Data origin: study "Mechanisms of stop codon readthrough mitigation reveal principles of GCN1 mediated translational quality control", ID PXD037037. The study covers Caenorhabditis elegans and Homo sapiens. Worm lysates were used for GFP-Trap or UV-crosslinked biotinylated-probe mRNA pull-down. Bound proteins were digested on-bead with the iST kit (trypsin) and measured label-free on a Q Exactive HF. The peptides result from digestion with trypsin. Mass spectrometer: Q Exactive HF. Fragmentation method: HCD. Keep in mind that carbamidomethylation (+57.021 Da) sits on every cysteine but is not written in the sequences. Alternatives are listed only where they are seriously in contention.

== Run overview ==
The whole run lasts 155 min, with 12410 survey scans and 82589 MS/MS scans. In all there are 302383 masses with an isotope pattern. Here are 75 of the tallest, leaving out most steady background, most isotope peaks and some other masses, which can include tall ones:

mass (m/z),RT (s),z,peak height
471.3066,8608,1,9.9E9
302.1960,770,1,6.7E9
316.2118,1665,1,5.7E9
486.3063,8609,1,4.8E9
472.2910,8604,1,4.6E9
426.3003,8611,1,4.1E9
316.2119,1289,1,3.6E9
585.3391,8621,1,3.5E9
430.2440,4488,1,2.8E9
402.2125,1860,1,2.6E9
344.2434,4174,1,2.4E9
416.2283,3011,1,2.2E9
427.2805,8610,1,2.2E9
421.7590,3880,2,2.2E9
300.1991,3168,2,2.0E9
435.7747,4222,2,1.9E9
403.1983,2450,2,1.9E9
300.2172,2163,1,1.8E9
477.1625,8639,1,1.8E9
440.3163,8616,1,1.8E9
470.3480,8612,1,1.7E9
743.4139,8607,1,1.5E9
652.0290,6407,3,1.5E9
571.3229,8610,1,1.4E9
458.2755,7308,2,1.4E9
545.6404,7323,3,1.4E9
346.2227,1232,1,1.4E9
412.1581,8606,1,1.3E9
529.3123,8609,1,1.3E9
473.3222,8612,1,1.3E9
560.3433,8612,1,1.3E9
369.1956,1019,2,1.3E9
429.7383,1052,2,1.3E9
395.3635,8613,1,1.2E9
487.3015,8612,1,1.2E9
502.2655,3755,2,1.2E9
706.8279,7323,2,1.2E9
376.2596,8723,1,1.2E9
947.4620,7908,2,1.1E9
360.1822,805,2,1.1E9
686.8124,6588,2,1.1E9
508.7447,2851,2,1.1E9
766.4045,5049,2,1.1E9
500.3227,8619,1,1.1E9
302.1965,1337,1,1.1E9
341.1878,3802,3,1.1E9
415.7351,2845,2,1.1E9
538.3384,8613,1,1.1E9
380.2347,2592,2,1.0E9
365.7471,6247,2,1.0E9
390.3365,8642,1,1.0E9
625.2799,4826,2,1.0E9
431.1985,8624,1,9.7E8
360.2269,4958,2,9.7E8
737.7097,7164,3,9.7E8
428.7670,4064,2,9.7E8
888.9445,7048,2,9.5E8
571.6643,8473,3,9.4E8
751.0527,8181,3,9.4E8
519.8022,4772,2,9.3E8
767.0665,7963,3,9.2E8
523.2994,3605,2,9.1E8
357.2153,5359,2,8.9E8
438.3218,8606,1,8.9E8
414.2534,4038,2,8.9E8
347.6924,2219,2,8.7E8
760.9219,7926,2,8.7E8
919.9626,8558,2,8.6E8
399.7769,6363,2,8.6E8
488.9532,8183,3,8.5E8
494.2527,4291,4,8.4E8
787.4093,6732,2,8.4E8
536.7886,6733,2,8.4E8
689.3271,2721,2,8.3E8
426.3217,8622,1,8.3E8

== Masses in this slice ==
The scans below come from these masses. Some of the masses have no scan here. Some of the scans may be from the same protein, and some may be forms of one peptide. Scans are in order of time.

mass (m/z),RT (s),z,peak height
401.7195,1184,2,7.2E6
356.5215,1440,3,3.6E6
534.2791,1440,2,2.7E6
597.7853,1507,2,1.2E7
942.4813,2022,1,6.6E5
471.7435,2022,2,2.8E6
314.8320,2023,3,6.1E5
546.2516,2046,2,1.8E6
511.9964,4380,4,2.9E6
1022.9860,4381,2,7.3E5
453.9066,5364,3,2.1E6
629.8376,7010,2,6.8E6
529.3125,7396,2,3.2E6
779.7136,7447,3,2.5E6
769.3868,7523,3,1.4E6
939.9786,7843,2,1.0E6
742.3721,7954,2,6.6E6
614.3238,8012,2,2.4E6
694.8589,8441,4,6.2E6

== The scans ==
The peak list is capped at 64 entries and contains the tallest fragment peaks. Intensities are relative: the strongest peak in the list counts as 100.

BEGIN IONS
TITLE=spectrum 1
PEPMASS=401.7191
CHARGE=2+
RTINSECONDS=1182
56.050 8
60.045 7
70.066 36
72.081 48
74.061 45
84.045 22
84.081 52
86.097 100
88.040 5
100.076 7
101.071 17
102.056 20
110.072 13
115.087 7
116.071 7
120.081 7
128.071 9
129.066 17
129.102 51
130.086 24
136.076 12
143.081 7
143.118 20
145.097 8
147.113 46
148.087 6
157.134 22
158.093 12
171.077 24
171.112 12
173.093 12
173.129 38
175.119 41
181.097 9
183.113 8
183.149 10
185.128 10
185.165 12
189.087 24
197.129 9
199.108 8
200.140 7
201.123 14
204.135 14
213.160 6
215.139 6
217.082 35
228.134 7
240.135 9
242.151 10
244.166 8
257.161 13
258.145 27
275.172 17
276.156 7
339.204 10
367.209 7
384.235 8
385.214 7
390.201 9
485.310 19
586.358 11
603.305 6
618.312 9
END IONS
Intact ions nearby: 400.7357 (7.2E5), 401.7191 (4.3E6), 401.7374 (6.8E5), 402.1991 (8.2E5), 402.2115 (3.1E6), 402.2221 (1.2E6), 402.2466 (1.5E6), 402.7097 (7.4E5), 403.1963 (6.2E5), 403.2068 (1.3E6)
Candidate: VLADEAGK
Confidence in the match: low
Other possibilities: -
Source protein: Fatty Acid CoA Synthetase family (acs-21, O16481), if the peptide is right
Peak labels:
m/z 72.081: immonium V
m/z 84.045: immonium E-H2O
m/z 84.081: immonium K-NH3
m/z 86.097: immonium L/I
m/z 88.040: immonium D
m/z 102.056: immonium E
m/z 129.102: y1-H2O
m/z 130.086: y1-NH3
m/z 147.113: y1
m/z 185.165: a2
m/z 204.135: y2
m/z 213.160: b2
m/z 257.161: y3-H2O
m/z 258.145: y3-NH3
m/z 275.172: y3

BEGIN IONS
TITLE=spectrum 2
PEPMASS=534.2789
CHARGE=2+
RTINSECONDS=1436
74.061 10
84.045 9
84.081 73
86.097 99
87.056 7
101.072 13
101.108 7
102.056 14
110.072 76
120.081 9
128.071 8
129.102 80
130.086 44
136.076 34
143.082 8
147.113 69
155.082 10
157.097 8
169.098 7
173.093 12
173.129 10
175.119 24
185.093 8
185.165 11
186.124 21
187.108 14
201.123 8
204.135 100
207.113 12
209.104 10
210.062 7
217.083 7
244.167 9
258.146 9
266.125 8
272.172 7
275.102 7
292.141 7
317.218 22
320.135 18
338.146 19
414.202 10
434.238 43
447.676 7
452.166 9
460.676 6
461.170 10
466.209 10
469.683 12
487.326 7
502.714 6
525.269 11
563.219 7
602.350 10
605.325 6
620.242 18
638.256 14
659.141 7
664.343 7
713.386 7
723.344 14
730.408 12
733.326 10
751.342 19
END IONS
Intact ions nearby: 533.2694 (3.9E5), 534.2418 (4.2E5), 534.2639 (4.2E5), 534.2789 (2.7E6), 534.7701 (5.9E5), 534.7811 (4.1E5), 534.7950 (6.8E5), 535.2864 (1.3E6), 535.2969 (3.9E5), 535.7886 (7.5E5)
Candidate: EAHQDGLIGK
Confidence in the match: very high
Other possibilities: -
Source protein: VAB-10A protein (G5EEC3)
Peak labels:
m/z 84.045: immonium E-H2O
m/z 84.081: immonium K-NH3
m/z 86.097: immonium L/I
m/z 101.072: immonium Q
m/z 101.108: immonium K
m/z 102.056: a1
m/z 110.072: immonium H
m/z 129.102: y1-H2O
m/z 130.086: y1-NH3
m/z 147.113: y1
m/z 173.093: a2
m/z 186.124: y2-H2O
m/z 187.108: y2-NH3
m/z 204.135: y2
m/z 209.104: int(AH)
m/z 244.167: y5^2+
m/z 266.125: int(HQ)
m/z 317.218: y3
m/z 320.135: b3-H2O
m/z 338.146: b3
m/z 414.202: int(QDGL)
m/z 434.238: y8^2+
m/z 466.209: b4
m/z 487.326: y5
m/z 525.269: precursor-H2O^2+
m/z 563.219: b5-H2O
m/z 602.350: y6
m/z 620.242: b6-H2O
m/z 638.256: b6
m/z 713.386: y7-NH3
m/z 723.344: a7
m/z 730.408: y7
m/z 733.326: b7-H2O
m/z 751.342: b7

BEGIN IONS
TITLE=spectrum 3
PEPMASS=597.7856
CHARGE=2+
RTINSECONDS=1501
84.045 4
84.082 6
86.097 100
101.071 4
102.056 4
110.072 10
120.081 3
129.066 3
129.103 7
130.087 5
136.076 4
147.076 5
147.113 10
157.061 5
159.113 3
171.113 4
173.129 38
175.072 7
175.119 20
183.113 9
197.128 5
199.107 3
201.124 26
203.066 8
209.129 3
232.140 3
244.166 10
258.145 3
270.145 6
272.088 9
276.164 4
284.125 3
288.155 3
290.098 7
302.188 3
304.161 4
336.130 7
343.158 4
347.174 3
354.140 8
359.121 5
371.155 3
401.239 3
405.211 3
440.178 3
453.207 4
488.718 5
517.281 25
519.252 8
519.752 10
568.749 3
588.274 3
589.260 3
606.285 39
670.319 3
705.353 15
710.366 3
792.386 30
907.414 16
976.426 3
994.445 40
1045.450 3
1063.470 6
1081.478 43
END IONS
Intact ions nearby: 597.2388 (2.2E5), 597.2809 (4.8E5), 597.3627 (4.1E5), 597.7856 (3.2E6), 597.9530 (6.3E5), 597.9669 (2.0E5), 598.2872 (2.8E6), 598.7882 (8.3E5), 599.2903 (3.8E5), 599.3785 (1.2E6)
Candidate: ISSDSVSNTER
Confidence in the match: very high
Other possibilities: -
Source protein: VAB-10A protein (G5EEC3)
Peak labels:
m/z 84.045: immonium E-H2O
m/z 86.097: immonium L/I
m/z 102.056: immonium E
m/z 147.076: int(SS-CO)
m/z 157.061: int(SS-H2O)
m/z 173.129: a2
m/z 175.072: int(SS)
m/z 175.119: y1
m/z 183.113: b2-H2O
m/z 201.124: b2
m/z 203.066: int(SD)
m/z 270.145: b3-H2O
m/z 272.088: int(SSD-H2O)
m/z 288.155: b3
m/z 290.098: int(SSD)
m/z 304.161: y2
m/z 405.211: y3
m/z 488.718: y9-H2O^2+
m/z 519.252: y4
m/z 588.274: y5-H2O
m/z 606.285: y5
m/z 705.353: y6
m/z 792.386: y7
m/z 907.414: y8
m/z 976.426: y9-H2O
m/z 994.445: y9
m/z 1063.470: y10-H2O
m/z 1081.478: y10

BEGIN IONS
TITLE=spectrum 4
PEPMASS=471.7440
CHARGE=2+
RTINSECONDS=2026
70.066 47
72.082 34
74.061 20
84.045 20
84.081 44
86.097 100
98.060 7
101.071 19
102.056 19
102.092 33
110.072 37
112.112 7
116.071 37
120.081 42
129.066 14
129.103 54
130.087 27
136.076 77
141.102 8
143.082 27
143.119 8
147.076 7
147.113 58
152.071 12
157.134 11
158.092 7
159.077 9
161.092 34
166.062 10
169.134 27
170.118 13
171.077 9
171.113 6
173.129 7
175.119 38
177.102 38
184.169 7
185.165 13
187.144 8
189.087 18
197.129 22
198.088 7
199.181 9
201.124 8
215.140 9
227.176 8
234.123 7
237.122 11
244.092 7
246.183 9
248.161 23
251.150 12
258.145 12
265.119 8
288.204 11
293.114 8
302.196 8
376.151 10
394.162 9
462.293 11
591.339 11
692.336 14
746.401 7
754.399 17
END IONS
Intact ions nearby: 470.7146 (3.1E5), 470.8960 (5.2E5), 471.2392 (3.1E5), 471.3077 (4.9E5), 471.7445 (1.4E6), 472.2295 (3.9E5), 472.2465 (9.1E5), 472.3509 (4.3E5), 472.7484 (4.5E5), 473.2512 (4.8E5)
Candidate: STYETITK
Confidence in the match: very high
Other possibilities: -
Source protein: VAB-10A protein (G5EEC3)
Peak labels:
m/z 74.061: immonium T
m/z 84.045: immonium E-H2O
m/z 84.081: immonium K-NH3
m/z 86.097: immonium L/I
m/z 102.056: immonium E
m/z 129.103: y1-H2O
m/z 130.087: y1-NH3
m/z 136.076: immonium Y
m/z 147.113: y1
m/z 161.092: a2
m/z 171.077: b2-H2O
m/z 189.087: b2
m/z 248.161: y2
m/z 376.151: int(TYE-H2O)
m/z 394.162: int(TYE)
m/z 462.293: y4
m/z 591.339: y5
m/z 754.399: y6

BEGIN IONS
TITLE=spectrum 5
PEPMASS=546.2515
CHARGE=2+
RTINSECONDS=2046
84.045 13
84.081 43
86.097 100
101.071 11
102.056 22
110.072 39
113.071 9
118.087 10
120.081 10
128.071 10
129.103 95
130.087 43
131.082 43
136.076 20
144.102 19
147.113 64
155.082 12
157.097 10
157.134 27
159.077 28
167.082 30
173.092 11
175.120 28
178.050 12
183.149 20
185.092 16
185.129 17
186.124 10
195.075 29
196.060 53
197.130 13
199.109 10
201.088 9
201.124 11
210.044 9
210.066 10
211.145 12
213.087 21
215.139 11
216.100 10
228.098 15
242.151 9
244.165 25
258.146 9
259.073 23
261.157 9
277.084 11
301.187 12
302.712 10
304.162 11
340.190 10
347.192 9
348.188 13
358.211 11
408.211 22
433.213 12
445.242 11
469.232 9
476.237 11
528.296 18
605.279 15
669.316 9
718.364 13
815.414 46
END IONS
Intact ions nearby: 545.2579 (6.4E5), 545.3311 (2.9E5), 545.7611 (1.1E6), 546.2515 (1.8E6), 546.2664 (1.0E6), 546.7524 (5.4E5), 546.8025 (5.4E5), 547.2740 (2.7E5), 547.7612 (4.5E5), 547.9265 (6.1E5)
Candidate: EM[Oxidation]PLEEAEK
Confidence in the match: very high
Other possibilities: -
Source protein: VAB-10A protein (G5EEC3)
Peak labels:
m/z 84.045: immonium E-H2O
m/z 84.081: immonium K-NH3
m/z 86.097: immonium L/I
m/z 102.056: a1
m/z 129.103: y1-H2O
m/z 130.087: y1-NH3
m/z 147.113: y1
m/z 213.087: b2-CH4SO
m/z 258.146: y2-H2O
m/z 259.073: b2-H2O
m/z 277.084: b2
m/z 347.192: y3
m/z 408.211: y7^2+
m/z 469.232: int(PLEE)
m/z 476.237: y4
m/z 605.279: y5
m/z 718.364: y6
m/z 815.414: y7

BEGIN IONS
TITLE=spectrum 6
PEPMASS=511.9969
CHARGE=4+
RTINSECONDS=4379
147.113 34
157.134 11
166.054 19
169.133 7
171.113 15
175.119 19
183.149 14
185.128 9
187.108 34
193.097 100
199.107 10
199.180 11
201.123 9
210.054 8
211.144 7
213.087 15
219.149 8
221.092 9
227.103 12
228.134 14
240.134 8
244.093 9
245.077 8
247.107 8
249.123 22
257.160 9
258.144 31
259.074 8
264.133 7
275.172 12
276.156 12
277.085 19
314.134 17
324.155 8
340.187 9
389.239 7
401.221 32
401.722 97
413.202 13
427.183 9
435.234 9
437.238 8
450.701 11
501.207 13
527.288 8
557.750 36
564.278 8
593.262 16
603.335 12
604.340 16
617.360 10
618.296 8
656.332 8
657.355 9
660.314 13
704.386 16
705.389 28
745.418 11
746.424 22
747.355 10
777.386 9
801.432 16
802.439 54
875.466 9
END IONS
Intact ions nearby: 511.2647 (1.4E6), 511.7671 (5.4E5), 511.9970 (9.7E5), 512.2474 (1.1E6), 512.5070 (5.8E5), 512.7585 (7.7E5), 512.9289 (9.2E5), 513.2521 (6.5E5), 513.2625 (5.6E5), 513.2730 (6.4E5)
Candidate: INEGHHPDVDAIEDEVQK
Confidence in the match: high
Other possibilities: -
Source protein: VAB-10A protein (G5EEC3)
Peak labels:
m/z 147.113: y1
m/z 228.134: b2
m/z 257.160: y2-H2O
m/z 258.144: y2-NH3
m/z 275.172: y2
m/z 450.701: b8^2+
m/z 557.750: b10^2+
m/z 564.278: y10-H2O^2+
m/z 593.262: b11^2+
m/z 747.355: y6

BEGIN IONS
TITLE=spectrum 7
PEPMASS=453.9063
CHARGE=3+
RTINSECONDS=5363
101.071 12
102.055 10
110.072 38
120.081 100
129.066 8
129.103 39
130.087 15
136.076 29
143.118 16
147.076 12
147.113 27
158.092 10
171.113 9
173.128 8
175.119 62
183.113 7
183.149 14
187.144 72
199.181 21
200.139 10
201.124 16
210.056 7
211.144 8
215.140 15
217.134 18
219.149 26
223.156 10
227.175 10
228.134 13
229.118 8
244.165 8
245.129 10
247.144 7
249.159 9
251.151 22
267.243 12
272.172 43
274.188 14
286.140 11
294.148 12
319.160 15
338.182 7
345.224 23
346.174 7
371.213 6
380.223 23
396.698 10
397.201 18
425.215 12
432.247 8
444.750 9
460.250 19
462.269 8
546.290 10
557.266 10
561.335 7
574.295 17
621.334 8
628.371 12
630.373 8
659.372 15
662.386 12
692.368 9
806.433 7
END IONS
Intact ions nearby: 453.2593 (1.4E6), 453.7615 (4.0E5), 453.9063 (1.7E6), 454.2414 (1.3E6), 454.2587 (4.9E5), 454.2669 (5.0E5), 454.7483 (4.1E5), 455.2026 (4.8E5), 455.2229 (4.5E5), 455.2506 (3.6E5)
Candidate: SSLHLTFNDAVR
Confidence in the match: high
Other possibilities: -
Source protein: VAB-10A protein (G5EEC3)
Peak labels:
m/z 110.072: immonium H
m/z 120.081: immonium F
m/z 147.076: a2
m/z 158.092: y1-NH3
m/z 175.119: y1
m/z 274.188: y2
m/z 286.140: int(DAV)
m/z 338.182: int(SLH)
m/z 345.224: y3
m/z 425.215: b4
m/z 460.250: y4
m/z 557.266: y5-NH3
m/z 574.295: y5
m/z 621.334: b6-H2O

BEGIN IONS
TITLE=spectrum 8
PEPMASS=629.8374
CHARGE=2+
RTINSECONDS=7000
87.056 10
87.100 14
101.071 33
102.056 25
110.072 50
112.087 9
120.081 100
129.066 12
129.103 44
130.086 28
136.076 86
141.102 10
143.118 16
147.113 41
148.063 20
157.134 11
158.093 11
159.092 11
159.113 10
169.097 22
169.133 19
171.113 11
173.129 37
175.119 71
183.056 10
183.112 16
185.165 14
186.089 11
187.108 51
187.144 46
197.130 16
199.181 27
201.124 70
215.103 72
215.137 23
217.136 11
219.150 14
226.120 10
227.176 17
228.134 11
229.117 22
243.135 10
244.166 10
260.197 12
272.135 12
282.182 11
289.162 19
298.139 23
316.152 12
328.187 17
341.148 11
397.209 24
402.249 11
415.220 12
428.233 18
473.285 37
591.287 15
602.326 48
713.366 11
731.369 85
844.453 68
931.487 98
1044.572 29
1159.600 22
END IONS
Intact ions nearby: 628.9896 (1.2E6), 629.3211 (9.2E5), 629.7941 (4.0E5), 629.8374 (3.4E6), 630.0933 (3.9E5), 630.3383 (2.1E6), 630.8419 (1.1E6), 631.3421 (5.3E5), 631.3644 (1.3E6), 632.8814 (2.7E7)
Candidate: VDLSLEEALNR
Confidence in the match: very high
Other possibilities: -
Source protein: VAB-10A protein (G5EEC3)
Peak labels:
m/z 87.056: immonium N
m/z 102.056: immonium E
m/z 112.087: immonium R-NH3
m/z 158.093: y1-NH3
m/z 175.119: y1
m/z 187.108: a2
m/z 215.103: b2
m/z 272.135: y2-NH3
m/z 289.162: y2
m/z 298.139: int(DLS-H2O)
m/z 316.152: int(DLS)
m/z 328.187: b3
m/z 397.209: b4-H2O
m/z 402.249: y3
m/z 415.220: b4
m/z 473.285: y4
m/z 602.326: y5
m/z 713.366: y6-H2O
m/z 731.369: y6
m/z 844.453: y7
m/z 931.487: y8
m/z 1044.572: y9
m/z 1159.600: y10

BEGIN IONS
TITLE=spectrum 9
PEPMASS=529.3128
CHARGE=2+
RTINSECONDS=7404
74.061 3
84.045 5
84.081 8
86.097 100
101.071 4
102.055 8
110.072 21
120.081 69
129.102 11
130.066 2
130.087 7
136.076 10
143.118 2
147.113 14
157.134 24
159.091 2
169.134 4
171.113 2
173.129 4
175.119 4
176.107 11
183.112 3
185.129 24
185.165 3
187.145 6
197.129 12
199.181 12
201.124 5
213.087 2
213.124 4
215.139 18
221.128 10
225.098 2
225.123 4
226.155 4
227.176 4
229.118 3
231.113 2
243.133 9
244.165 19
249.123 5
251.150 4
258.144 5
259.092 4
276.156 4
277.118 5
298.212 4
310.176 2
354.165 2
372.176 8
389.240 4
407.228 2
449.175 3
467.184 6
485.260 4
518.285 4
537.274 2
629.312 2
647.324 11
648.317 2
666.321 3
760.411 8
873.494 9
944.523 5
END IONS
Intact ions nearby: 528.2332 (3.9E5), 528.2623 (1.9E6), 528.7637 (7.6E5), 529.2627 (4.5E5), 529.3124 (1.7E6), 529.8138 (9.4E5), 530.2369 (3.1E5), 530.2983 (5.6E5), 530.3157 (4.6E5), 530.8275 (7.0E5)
Candidate: LALIEELEK
Confidence in the match: very high
Other possibilities: -
Source protein: a variant or close relative of VAB-10A protein (G5EEC3)
Peak labels:
m/z 84.045: immonium E-H2O
m/z 84.081: immonium K-NH3
m/z 86.097: immonium L/I
m/z 102.055: immonium E
m/z 129.102: y1-H2O
m/z 130.087: y1-NH3
m/z 147.113: y1
m/z 157.134: a2
m/z 185.129: b2
m/z 258.144: y2-H2O
m/z 276.156: y2
m/z 298.212: b3
m/z 354.165: int(IEE-H2O)
m/z 372.176: int(IEE)
m/z 389.240: y3
m/z 485.260: int(LIEE)
m/z 518.285: y4
m/z 629.312: y5-H2O
m/z 647.324: y5
m/z 760.411: y6
m/z 873.494: y7
m/z 944.523: y8

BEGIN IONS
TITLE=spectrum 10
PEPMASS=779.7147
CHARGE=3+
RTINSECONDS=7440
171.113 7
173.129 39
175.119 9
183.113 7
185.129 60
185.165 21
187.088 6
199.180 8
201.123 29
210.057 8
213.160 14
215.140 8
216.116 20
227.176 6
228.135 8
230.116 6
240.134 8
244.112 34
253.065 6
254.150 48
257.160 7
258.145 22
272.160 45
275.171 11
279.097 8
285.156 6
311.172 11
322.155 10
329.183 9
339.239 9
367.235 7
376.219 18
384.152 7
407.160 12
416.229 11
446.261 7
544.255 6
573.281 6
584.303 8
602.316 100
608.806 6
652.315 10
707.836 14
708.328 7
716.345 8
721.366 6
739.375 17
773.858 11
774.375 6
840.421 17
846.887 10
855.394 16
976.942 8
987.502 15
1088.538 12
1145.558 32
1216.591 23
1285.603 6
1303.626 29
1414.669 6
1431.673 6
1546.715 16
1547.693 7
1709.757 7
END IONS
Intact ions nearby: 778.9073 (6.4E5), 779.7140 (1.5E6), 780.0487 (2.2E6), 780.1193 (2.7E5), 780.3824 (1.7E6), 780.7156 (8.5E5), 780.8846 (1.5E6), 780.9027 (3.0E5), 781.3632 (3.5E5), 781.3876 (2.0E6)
Candidate: ALSLGWYDQSAGTFTHPETQK
Confidence in the match: very high
Other possibilities: -
Source protein: VAB-10A protein (G5EEC3)
Peak labels:
m/z 171.113: int(LG)
m/z 173.129: int(LS-CO)
m/z 183.113: int(LS-H2O)
m/z 185.129: b2
m/z 201.123: int(LS)
m/z 254.150: b3-H2O
m/z 257.160: y2-H2O
m/z 258.145: y2-NH3
m/z 272.160: b3
m/z 275.171: y2
m/z 279.097: int(YD)
m/z 367.235: b4-H2O
m/z 376.219: y3
m/z 573.281: y10^2+
m/z 584.303: y5-H2O
m/z 602.316: y5
m/z 608.806: y11^2+
m/z 652.315: y12^2+
m/z 707.836: y13-NH3^2+
m/z 716.345: y13^2+
m/z 721.366: y6-H2O
m/z 739.375: y6
m/z 773.858: y14^2+
m/z 840.421: y7
m/z 846.887: y15-NH3^2+
m/z 855.394: y15^2+
m/z 976.942: y17^2+
m/z 987.502: y8
m/z 1088.538: y9
m/z 1145.558: y10
m/z 1216.591: y11
m/z 1285.603: y12-H2O
m/z 1303.626: y12
m/z 1414.669: y13-NH3
m/z 1431.673: y13
m/z 1546.715: y14
m/z 1709.757: y15

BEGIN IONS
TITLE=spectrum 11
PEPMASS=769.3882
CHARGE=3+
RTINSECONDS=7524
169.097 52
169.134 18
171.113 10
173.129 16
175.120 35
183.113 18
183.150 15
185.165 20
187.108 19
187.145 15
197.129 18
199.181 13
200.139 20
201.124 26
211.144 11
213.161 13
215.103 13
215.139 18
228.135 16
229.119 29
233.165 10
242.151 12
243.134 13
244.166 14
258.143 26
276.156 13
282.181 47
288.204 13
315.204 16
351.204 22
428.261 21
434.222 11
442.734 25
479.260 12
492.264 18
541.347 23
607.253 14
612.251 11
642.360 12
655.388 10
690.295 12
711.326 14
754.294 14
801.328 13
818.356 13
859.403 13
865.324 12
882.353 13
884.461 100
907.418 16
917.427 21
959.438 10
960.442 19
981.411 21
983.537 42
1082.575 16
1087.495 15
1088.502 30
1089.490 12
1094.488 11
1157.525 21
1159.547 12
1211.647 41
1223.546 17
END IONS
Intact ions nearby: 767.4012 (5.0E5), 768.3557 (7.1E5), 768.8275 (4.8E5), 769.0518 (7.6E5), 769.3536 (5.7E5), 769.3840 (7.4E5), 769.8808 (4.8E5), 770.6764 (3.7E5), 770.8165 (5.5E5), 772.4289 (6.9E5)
Candidate: RTGLINNDVVEIVQM[Oxidation]TDDEK with an M+1 precursor
Confidence in the match: very high
Other possibilities: -
Source protein: VAB-10A protein (G5EEC3)
Peak labels:
m/z 258.143: y2-H2O
m/z 276.156: y2
m/z 428.261: b4
m/z 434.222: b8-NH3^2+
m/z 442.734: b8^2+
m/z 492.264: b9^2+
m/z 541.347: b5
m/z 607.253: y5
m/z 655.388: b6
m/z 690.295: y6-CH4SO
m/z 754.294: y6
m/z 818.356: y7-CH4SO
m/z 865.324: y7-NH3
m/z 882.353: y7
m/z 884.461: b8
m/z 917.427: y8-CH4SO
m/z 981.411: y8
m/z 983.537: b9
m/z 1094.488: y9
m/z 1159.547: y10-CH4SO
m/z 1211.647: b11
m/z 1223.546: y10

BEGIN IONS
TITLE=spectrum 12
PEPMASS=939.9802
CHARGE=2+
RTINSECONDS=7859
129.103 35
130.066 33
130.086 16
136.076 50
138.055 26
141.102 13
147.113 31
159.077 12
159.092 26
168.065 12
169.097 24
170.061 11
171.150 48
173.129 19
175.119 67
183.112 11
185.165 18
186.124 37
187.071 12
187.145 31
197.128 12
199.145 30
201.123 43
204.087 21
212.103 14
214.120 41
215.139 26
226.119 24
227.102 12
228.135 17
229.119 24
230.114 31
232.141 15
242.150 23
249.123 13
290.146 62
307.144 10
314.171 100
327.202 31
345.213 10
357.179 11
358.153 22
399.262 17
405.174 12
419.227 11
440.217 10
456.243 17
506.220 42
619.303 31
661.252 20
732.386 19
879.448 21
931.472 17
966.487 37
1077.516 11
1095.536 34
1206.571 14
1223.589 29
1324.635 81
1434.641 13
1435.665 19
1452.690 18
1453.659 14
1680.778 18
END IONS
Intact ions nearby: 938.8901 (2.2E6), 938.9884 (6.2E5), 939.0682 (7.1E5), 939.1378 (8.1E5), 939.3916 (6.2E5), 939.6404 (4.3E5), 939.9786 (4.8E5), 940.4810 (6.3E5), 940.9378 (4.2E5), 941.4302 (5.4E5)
Candidate: VVDLQTQESFLITDDR
Confidence in the match: very high
Other possibilities: -
Source protein: VAB-10A protein (G5EEC3)
Peak labels:
m/z 171.150: a2
m/z 175.119: y1
m/z 187.145: int(IT-CO)
m/z 197.128: int(IT-H2O)
m/z 199.145: b2
m/z 201.123: int(DL-CO)
m/z 212.103: int(QT-H2O)
m/z 215.139: int(IT)
m/z 229.119: int(DL)
m/z 230.114: int(QT)
m/z 242.150: int(LQ)
m/z 290.146: y2
m/z 314.171: b3
m/z 357.179: int(DLQ)
m/z 405.174: y3
m/z 456.243: int(VDLQ)
m/z 506.220: y4
m/z 619.303: y5
m/z 732.386: y6
m/z 879.448: y7
m/z 931.472: precursor-NH3^2+
m/z 966.487: y8
m/z 1077.516: y9-H2O
m/z 1095.536: y9
m/z 1206.571: y10-NH3
m/z 1223.589: y10
m/z 1324.635: y11
m/z 1435.665: y12-NH3
m/z 1452.690: y12
m/z 1680.778: y14

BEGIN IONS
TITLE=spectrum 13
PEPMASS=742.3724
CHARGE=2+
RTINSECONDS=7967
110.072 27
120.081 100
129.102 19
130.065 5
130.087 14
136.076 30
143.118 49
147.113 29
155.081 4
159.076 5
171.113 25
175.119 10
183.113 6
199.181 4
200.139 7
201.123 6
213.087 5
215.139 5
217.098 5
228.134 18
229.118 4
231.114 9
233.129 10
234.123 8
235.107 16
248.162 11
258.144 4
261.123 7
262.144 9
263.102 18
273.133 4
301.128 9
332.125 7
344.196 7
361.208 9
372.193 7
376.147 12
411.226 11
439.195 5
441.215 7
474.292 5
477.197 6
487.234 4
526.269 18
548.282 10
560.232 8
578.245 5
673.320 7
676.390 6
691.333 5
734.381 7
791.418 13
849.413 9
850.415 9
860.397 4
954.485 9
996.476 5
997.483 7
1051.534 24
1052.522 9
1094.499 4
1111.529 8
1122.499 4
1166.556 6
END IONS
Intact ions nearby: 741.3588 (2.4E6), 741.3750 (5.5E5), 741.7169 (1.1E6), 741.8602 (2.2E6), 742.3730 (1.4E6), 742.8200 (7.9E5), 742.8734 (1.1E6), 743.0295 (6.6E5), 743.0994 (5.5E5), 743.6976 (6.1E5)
Candidate: GLFDPYDTTIVDK
Confidence in the match: very high
Other possibilities: -
Source protein: VAB-10A protein (G5EEC3)
Peak labels:
m/z 120.081: immonium F
m/z 129.102: y1-H2O
m/z 130.087: y1-NH3
m/z 136.076: immonium Y
m/z 143.118: a2
m/z 147.113: y1
m/z 171.113: b2
m/z 213.087: int(DP)
m/z 215.139: int(TI)
m/z 233.129: int(PY-CO)
m/z 235.107: int(FD-CO)
m/z 261.123: int(PY)
m/z 262.144: y2
m/z 263.102: int(FD)
m/z 361.208: y3
m/z 474.292: y4
m/z 477.197: int(PYDT)
m/z 526.269: y9^2+
m/z 578.245: int(PYDTT)
m/z 676.390: y6
m/z 691.333: int(PYDTTI)
m/z 791.418: y7
m/z 954.485: y8
m/z 1051.534: y9
m/z 1166.556: y10

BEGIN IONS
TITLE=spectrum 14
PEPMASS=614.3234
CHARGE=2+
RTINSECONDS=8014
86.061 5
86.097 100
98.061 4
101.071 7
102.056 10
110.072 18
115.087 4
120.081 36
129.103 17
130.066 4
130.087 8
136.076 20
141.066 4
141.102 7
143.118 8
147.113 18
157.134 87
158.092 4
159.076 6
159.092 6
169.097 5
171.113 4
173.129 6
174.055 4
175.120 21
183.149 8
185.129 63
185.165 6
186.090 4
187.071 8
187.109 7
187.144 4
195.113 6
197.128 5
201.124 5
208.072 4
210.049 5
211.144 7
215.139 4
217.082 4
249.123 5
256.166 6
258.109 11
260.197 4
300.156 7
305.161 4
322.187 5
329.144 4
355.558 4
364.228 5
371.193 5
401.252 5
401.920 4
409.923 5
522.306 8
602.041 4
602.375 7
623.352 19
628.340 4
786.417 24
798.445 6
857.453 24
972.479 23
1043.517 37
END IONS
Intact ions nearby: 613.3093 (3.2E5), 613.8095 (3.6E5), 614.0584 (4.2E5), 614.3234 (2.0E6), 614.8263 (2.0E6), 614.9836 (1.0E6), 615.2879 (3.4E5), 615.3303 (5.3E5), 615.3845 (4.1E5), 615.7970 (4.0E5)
Candidate: ALADAYTSLFR
Confidence in the match: very high
Other possibilities: -
Source protein: MFS domain-containing protein (CELE_T01H3.3, Q22089)
Peak labels:
m/z 86.097: immonium L/I
m/z 120.081: immonium F
m/z 136.076: immonium Y
m/z 157.134: a2
m/z 158.092: y1-NH3
m/z 159.076: int(AD-CO)
m/z 173.129: int(SL-CO)
m/z 175.120: y1
m/z 185.129: b2
m/z 187.071: int(AD)
m/z 201.124: int(SL)
m/z 256.166: b3
m/z 258.109: int(ADA)
m/z 300.156: int(LAD)
m/z 305.161: y2-NH3
m/z 322.187: y2
m/z 371.193: b4
m/z 522.306: y4
m/z 623.352: y5
m/z 786.417: y6
m/z 857.453: y7
m/z 972.479: y8
m/z 1043.517: y9

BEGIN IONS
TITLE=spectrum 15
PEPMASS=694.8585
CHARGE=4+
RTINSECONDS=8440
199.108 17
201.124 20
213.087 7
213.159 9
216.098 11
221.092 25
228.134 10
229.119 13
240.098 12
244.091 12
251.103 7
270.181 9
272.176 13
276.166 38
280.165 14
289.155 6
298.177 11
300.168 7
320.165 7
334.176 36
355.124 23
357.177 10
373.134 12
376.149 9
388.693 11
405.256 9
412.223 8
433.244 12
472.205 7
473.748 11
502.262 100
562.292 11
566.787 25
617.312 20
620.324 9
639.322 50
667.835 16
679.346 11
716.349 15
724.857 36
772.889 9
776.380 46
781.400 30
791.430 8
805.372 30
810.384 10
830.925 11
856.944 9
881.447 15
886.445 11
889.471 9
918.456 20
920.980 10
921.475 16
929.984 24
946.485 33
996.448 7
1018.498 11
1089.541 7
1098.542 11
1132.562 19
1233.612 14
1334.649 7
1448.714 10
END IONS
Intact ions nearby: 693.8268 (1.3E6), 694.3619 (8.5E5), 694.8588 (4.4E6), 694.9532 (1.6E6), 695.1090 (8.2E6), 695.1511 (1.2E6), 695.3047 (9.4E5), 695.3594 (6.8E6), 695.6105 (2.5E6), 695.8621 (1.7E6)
Candidate: YGLVEQDLPTVLNTTWGIHHPETR
Confidence in the match: very high
Other possibilities: -
Source protein: VAB-10A protein (G5EEC3)
Peak labels:
m/z 199.108: int(PT)
m/z 201.124: int(TV)
m/z 213.159: int(LV)
m/z 216.098: int(NT)
m/z 221.092: b2
m/z 228.134: int(LN)
m/z 229.119: int(VE)
m/z 244.091: int(QD)
m/z 270.181: int(GLV)
m/z 276.166: y2
m/z 280.165: int(PTV-H2O)
m/z 298.177: int(PTV)
m/z 320.165: y5^2+
m/z 334.176: b3
m/z 355.124: int(EQD-H2O)
m/z 357.177: int(VEQ)
m/z 373.134: int(EQD)
m/z 388.693: y6^2+
m/z 433.244: b4
m/z 472.205: int(VEQD)
m/z 473.748: y8^2+
m/z 502.262: y4
m/z 562.292: b5
m/z 566.787: y9^2+
m/z 617.312: y10^2+
m/z 620.324: y16^3+
m/z 639.322: y5
m/z 667.835: y11^2+
m/z 716.349: y12-NH3^2+
m/z 724.857: y12^2+
m/z 772.889: y13-NH3^2+
m/z 776.380: y6
m/z 781.400: y13^2+
m/z 805.372: b7
m/z 830.925: y14^2+
m/z 881.447: y15^2+
m/z 889.471: y7
m/z 918.456: b8
m/z 920.980: y16-H2O^2+
m/z 921.475: y16-NH3^2+
m/z 929.984: y16^2+
m/z 946.485: y8
m/z 1098.542: b10-H2O
m/z 1132.562: y9
m/z 1233.612: y10
m/z 1334.649: y11
m/z 1448.714: y12

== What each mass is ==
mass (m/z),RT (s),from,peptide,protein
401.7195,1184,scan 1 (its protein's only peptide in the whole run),VLADEAGK (uncertain),"acs-21, if the peptide is right (rests on one peptide)"
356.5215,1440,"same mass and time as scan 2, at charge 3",EAHQDGLIGK,VAB-10A protein (G5EEC3)
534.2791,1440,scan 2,EAHQDGLIGK,VAB-10A protein (G5EEC3)
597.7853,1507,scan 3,ISSDSVSNTER,VAB-10A protein (G5EEC3)
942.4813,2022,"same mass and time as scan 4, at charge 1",STYETITK,VAB-10A protein (G5EEC3)
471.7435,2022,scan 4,STYETITK,VAB-10A protein (G5EEC3)
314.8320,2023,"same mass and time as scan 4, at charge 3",STYETITK,VAB-10A protein (G5EEC3)
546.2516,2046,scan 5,EM[Oxidation]PLEEAEK,VAB-10A protein (G5EEC3)
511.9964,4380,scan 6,INEGHHPDVDAIEDEVQK,VAB-10A protein (G5EEC3)
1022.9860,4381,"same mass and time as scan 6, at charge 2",INEGHHPDVDAIEDEVQK,VAB-10A protein (G5EEC3)
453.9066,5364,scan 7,SSLHLTFNDAVR,VAB-10A protein (G5EEC3)
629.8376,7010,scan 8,VDLSLEEALNR,VAB-10A protein (G5EEC3)
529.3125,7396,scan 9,LALIEELEK,a variant or close relative of VAB-10A protein (G5EEC3)
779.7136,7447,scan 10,ALSLGWYDQSAGTFTHPETQK,VAB-10A protein (G5EEC3)
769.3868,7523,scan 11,RTGLINNDVVEIVQM[Oxidation]TDDEK with an M+1 precursor,VAB-10A protein (G5EEC3)
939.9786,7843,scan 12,VVDLQTQESFLITDDR,VAB-10A protein (G5EEC3)
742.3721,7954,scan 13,GLFDPYDTTIVDK,VAB-10A protein (G5EEC3)
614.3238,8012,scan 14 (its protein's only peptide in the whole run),ALADAYTSLFR,MFS domain-containing protein (Q22089) (rests on one peptide)
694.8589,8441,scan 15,YGLVEQDLPTVLNTTWGIHHPETR,VAB-10A protein (G5EEC3)

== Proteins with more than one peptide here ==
- Scans 2, 3, 4, 5, 6, 7, 8, 9, 10, 11, 12, 13 and 15: 13 peptides of VAB-10A protein (G5EEC3) or of its close relatives.